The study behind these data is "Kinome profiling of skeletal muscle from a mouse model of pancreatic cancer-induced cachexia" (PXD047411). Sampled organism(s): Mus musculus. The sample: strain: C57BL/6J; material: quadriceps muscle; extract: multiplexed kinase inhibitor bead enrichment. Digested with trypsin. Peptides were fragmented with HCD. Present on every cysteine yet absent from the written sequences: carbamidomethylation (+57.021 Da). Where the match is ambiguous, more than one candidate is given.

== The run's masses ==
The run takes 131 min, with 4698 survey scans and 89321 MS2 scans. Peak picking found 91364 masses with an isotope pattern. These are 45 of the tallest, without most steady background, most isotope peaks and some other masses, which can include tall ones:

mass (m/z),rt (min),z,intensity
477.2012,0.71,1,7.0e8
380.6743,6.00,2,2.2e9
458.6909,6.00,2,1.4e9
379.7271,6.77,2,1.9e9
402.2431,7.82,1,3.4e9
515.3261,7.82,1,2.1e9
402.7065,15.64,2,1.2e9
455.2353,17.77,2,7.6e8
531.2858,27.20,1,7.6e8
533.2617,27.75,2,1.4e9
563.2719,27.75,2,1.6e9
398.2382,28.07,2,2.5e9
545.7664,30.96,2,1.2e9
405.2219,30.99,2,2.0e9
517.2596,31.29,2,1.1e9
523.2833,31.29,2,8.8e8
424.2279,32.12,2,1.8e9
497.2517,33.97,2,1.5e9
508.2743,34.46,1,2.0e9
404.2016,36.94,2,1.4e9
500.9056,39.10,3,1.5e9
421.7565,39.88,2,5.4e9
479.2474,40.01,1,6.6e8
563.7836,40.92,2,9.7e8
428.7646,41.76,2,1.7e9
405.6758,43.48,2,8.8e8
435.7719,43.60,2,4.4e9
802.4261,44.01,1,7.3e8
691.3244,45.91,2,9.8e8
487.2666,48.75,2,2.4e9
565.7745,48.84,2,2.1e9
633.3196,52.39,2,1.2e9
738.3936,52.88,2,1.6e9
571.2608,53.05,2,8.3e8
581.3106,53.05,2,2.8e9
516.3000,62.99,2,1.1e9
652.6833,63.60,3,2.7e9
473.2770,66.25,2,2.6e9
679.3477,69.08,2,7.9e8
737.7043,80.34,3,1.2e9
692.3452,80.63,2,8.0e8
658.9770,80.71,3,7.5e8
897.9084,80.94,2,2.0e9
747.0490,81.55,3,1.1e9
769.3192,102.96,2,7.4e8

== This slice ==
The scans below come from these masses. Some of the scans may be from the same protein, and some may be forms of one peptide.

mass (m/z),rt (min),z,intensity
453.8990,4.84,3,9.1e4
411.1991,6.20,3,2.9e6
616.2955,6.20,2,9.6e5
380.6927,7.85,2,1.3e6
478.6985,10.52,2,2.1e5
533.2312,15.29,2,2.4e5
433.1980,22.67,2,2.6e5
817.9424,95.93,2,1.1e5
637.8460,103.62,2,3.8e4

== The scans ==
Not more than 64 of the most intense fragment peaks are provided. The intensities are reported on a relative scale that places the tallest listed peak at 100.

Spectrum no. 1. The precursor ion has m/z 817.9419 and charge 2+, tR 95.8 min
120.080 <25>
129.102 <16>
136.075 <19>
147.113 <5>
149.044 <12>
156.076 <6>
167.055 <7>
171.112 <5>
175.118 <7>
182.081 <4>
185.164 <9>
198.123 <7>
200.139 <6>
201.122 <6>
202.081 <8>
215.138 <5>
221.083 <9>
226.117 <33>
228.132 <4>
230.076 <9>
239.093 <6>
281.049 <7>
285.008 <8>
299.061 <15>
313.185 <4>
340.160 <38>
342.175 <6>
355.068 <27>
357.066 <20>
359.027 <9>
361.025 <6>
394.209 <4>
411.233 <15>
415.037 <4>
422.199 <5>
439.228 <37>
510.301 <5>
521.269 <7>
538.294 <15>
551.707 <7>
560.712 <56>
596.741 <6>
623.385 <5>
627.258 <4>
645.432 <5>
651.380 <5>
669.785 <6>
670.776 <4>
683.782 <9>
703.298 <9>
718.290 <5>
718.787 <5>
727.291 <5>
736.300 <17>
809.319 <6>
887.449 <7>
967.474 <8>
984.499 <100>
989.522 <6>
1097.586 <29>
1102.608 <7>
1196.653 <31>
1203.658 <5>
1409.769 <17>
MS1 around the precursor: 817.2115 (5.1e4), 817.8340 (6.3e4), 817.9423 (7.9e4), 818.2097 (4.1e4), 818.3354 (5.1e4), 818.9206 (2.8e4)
Fragment ions:
175.118,y1 +R
887.449,y8
984.499,y9 +P
1097.586,y10 +L
1196.653,y11 +V
1409.769,y13 +NV
226.117,b2 +PQ
340.160,b3 +N
439.228,b4 +V
538.294,b5 +V
651.380,b6 +L
967.474,y9-NH3
422.199,b4-NH3
521.269,b5-NH3
198.123,a2
411.233,a4
510.301,a5
623.385,a6
313.185,internal-NVV
342.175,internal-QNV
120.080,imm. F
Match: PQNVVLPGPAPWGFR
Match probability: 99%
Source protein: PDZ and LIM domain protein 3 (Pdlim3, A0A1B0GSX6)

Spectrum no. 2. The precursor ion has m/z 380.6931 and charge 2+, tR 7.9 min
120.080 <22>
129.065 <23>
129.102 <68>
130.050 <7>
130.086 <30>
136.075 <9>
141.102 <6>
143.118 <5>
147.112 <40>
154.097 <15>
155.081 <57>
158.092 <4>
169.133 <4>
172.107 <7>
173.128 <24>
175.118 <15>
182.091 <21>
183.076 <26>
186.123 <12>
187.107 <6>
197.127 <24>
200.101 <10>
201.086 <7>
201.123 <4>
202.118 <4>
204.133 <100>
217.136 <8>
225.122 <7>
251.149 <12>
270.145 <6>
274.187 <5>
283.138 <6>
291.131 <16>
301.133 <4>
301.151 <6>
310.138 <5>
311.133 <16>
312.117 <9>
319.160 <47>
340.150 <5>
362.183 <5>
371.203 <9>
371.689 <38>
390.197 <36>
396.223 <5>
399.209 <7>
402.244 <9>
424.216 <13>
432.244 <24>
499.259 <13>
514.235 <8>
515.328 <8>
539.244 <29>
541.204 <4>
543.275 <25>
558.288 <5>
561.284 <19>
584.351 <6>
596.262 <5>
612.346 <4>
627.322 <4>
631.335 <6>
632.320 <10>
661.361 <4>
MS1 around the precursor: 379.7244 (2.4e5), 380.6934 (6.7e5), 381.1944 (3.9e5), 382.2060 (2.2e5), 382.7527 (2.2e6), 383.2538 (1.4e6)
Fragment ions:
147.112,y1 +K
204.133,y2 +G
319.160,y3 +D
432.244,y4 +L
561.284,y5 +E
632.320,y6 +A
200.101,b2 +QA
129.102,y1-H2O
130.086,y1-NH3
186.123,y2-H2O
187.107,y2-NH3
543.275,y5-H2O
182.091,b2-H2O
183.076,b2-NH3
311.133,b3-H2O
312.117,b3-NH3
424.216,b4-H2O
539.244,b5-H2O
596.262,b6-H2O
172.107,a2
301.151,a3
371.689,precursor-H2O++
201.086,internal-AE
Match: QAELDGK
Match probability: 99%
Source protein: Desmoplakin (Dsp, E9Q557)

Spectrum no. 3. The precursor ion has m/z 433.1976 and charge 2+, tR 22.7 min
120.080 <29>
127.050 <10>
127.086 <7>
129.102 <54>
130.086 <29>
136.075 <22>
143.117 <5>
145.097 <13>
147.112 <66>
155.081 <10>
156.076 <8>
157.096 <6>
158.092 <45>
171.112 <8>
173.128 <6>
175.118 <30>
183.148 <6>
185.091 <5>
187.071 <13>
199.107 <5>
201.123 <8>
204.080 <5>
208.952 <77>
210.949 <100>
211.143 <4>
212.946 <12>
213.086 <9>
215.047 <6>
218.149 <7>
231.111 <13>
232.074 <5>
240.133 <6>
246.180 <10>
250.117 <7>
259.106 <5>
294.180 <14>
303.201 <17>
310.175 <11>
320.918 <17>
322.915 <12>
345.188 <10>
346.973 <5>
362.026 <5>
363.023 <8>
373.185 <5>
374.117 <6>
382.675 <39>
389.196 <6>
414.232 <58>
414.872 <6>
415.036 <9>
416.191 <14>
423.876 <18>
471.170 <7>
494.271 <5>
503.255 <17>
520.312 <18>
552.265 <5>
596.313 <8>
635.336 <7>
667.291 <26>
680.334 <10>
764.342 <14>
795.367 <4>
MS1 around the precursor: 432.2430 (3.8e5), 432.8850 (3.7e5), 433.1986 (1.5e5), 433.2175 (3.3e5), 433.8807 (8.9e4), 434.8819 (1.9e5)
Fragment ions:
147.112,y1 +K
294.180,y2 +F
552.265,y4 +EE
667.291,y5 +D
764.342,y6 +P
382.675,y6++
199.107,b2 +TP
129.102,y1-H2O
130.086,y1-NH3
171.112,a2
374.117,internal-DEE
471.170,internal-PDEE
120.080,imm. F
Match: TPDEEFK
Match probability: 99%
Source protein: Collagen alpha-1(XII) chain (Col12a1, Q60847)

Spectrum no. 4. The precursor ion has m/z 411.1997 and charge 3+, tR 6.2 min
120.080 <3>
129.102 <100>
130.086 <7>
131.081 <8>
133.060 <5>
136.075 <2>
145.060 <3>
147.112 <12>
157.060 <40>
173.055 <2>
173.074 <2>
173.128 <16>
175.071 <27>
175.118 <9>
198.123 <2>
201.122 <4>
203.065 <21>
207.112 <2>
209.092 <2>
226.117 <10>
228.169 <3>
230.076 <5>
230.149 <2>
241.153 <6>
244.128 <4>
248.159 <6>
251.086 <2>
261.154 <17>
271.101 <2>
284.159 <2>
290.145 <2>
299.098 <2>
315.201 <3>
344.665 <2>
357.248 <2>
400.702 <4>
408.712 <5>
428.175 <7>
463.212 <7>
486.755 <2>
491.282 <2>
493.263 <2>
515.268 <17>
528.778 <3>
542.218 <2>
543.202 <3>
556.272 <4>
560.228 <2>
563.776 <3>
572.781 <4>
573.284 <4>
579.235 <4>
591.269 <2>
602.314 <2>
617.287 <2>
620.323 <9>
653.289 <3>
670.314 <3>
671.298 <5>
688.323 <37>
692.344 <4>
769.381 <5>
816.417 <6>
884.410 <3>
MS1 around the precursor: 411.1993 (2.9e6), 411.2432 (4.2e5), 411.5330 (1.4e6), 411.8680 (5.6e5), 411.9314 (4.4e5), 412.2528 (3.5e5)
Fragment ions:
147.112,y1 +K
261.154,y2 +N
131.081,y2++
463.212,y4 +SN(deam)
591.269,y5 +Q
688.323,y6 +P
344.665,y6++
816.417,y7 +K
408.712,y7++
486.755,y9++ +GV
515.268,y10++ +G
572.781,y11++ +D
203.065,b2 +SD
769.381,b8
129.102,y1-H2O
130.086,y1-NH3
244.128,y2-NH3
670.314,y6-H2O
671.298,y6-NH3
563.776,y11-H2O++
299.098,b4-H2O
175.071,a2
230.076,internal-DGG
428.175,internal-PQSN(deam)
542.218,internal-PQSN(deam)N
573.284,y11++ M+1
Match: SDGGVKPQSN(deam)NK
Match probability: 95%
Source protein: Calcium/calmodulin-dependent protein kinase II gamma (Camk2g, A0A286YCW8)

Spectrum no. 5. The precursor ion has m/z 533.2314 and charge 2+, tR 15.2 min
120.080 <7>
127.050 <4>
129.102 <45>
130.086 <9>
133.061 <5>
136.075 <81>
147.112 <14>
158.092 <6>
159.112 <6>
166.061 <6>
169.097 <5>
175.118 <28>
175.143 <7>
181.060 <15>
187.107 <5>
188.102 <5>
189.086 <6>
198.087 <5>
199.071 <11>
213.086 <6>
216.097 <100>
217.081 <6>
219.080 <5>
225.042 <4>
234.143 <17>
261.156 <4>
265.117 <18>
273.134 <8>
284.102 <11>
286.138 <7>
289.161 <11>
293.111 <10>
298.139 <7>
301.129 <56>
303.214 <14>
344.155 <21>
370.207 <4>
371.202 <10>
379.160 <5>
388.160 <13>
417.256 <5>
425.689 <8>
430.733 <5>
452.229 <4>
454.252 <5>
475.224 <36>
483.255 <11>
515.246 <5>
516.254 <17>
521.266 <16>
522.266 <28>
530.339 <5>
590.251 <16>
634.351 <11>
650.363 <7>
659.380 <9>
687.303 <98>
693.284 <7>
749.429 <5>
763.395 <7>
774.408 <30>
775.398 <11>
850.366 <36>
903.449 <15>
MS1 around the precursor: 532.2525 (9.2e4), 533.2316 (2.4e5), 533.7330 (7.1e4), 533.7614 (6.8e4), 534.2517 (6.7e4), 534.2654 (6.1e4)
Fragment ions:
175.118,y1 +R
289.161,y3 +GG
475.224,y5 +GE
590.251,y6 +D
687.303,y7 +P
344.155,y7++
850.366,y8 +Y
425.689,y8++
216.097,b2 +SQ
379.160,b3 +Y
158.092,y1-NH3
198.087,b2-H2O
199.071,b2-NH3
188.102,a2
213.086,internal-PD
136.075,imm. Y
Match: SQYPDGEGGR
Match probability: 99%
Source protein: Collagen alpha-1(XII) chain (Col12a1, Q60847)

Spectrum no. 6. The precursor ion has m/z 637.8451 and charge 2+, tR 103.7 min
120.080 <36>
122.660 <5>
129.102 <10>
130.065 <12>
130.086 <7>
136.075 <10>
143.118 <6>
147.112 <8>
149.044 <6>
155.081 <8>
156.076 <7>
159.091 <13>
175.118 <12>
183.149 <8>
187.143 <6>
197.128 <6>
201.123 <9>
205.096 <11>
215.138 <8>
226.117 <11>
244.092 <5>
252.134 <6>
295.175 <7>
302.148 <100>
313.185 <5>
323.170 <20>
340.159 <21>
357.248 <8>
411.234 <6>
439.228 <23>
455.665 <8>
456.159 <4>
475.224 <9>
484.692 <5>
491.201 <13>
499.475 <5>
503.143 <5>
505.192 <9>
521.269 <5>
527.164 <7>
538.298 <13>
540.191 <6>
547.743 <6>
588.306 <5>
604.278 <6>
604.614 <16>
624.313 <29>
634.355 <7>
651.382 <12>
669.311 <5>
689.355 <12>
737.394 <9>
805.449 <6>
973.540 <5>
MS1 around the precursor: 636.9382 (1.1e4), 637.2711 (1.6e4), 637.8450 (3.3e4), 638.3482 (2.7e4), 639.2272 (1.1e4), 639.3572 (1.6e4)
Against scan 1, this peptide measures about 360.19 Da lighter. Recurring here: that scan's b2, b3, b4, b5 and b6. Moved by the same mass: scan 1's y9 to 624.313 (y6 here), y10 to 737.394 (y7 here).
Fragment ions:
205.096,y1 +W
302.148,y2 +P
624.313,y6
737.394,y7 +L
226.117,b2 +PQ
340.159,b3 +N
439.228,b4 +V
538.298,b5 +V
651.382,b6 +L
805.449,b8 +PG
973.540,b10 +PA
521.269,b5-NH3
634.355,b6-NH3
411.234,a4
155.081,internal-PG
252.134,internal-PGP
313.185,internal-NVV
323.170,internal-PGPA
159.091,imm. W
Match: PQNVVLPGPAPW
Match probability: 99%
Source protein: PDZ and LIM domain protein 3 (Pdlim3, A0A1B0GSX6)

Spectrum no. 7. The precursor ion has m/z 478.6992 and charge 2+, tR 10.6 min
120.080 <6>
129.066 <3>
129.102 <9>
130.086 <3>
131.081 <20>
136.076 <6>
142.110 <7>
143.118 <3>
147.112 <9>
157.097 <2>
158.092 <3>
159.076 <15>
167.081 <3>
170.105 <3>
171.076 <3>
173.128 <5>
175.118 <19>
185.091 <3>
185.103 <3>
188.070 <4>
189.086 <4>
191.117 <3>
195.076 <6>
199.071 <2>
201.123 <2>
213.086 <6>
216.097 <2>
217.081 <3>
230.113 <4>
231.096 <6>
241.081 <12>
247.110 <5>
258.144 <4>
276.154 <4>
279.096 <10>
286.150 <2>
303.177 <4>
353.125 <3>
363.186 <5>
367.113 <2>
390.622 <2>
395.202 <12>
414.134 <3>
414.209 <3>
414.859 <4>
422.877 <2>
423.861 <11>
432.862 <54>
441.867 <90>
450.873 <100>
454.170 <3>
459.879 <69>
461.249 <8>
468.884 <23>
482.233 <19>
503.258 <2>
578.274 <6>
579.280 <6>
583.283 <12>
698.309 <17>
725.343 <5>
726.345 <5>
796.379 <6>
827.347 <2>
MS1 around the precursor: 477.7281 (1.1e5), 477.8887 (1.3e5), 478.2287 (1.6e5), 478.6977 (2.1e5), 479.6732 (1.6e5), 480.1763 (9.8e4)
Fragment ions:
175.118,y1 +R
395.202,y3 +GY
482.233,y4 +S
583.283,y5 +T
698.309,y6 +D
827.347,y7 +E
158.092,y1-NH3
241.081,b2-H2O
231.096,a2
136.076,imm. Y
Match: EEDTSGYR
Match probability: 99%
Source protein: Desmoplakin (Dsp, E9Q557)

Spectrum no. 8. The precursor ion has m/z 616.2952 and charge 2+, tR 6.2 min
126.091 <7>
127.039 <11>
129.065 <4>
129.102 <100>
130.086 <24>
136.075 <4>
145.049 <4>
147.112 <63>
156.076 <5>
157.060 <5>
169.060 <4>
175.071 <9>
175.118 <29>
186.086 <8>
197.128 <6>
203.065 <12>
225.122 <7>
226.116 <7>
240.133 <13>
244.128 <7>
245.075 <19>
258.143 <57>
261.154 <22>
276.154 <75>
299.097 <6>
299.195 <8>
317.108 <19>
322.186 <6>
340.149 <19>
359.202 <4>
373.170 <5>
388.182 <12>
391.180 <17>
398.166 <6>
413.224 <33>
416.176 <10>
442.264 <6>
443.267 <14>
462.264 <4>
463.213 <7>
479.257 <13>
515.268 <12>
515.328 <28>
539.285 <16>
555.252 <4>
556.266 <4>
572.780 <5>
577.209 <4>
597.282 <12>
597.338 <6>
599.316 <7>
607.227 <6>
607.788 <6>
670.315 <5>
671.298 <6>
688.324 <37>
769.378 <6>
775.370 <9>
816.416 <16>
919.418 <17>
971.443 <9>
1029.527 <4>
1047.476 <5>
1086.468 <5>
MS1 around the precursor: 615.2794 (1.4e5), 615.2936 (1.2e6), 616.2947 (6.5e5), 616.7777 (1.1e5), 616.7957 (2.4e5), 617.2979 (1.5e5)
The same neutral mass as scan 4, at another charge and at about the same time. Recurring here: scan 4's b8, y1, y2, y4, y6, y7, y10++ and y11++.
Fragment ions:
147.112,y1 +K
261.154,y2 +N
463.213,y4 +SN(deam)
688.324,y6 +PQ
816.416,y7 +K
1029.527,y10 +GGV
515.268,y10++
572.780,y11++ +D
203.065,b2 +SD
317.108,b4 +GG
416.176,b5 +V
769.378,b8 +KPQ
971.443,b10 +SN(deam)
129.102,y1-H2O
130.086,y1-NH3
244.128,y2-NH3
670.315,y6-H2O
671.298,y6-NH3
299.097,b4-H2O
398.166,b5-H2O
175.071,a2
388.182,a5
607.788,precursor-NH3++
Match: SDGGVKPQSN(deam)NK
Match probability: 95%
Source protein: Calcium/calmodulin-dependent protein kinase II gamma (Camk2g, A0A286YCW8)

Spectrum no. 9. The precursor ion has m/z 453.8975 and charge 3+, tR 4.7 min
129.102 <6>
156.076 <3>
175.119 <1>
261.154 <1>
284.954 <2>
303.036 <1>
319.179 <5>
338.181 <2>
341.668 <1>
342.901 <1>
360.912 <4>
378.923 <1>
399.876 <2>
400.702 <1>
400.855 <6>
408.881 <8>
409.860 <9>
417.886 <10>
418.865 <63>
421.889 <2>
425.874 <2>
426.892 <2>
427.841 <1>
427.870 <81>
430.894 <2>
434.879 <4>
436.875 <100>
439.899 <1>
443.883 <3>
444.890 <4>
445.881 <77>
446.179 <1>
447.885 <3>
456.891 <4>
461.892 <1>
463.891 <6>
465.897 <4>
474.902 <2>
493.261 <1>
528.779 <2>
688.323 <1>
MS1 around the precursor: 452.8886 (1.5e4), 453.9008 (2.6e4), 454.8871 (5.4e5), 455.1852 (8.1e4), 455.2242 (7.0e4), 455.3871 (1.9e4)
Fragment ions: no assignments
Match: unassigned

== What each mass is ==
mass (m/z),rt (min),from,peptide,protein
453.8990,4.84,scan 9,not assigned,-
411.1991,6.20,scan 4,SDGGVKPQSN(deam)NK,Camk2g
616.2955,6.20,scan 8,SDGGVKPQSN(deam)NK,Camk2g
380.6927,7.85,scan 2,QAELDGK,Dsp
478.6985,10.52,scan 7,EEDTSGYR,Dsp
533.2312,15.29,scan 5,SQYPDGEGGR,Col12a1
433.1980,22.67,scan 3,TPDEEFK,Col12a1
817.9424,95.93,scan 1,PQNVVLPGPAPWGFR,Pdlim3
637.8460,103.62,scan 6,PQNVVLPGPAPW,Pdlim3

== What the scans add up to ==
- Scans 1 and 6: 2 peptides of PDZ and LIM domain protein 3 (Pdlim3, A0A1B0GSX6). These scans cover residues 2-16 of its 364 residues.
- Scans 2 and 7: 2 peptides of Desmoplakin (Dsp, E9Q557). These scans cover residues 1097-1103 and 1397-1404 of its 2883 residues.
- Scans 3 and 5: 2 peptides of Collagen alpha-1(XII) chain (Col12a1, Q60847). These scans cover residues 1602-1608 and 1827-1836 of its 3120 residues.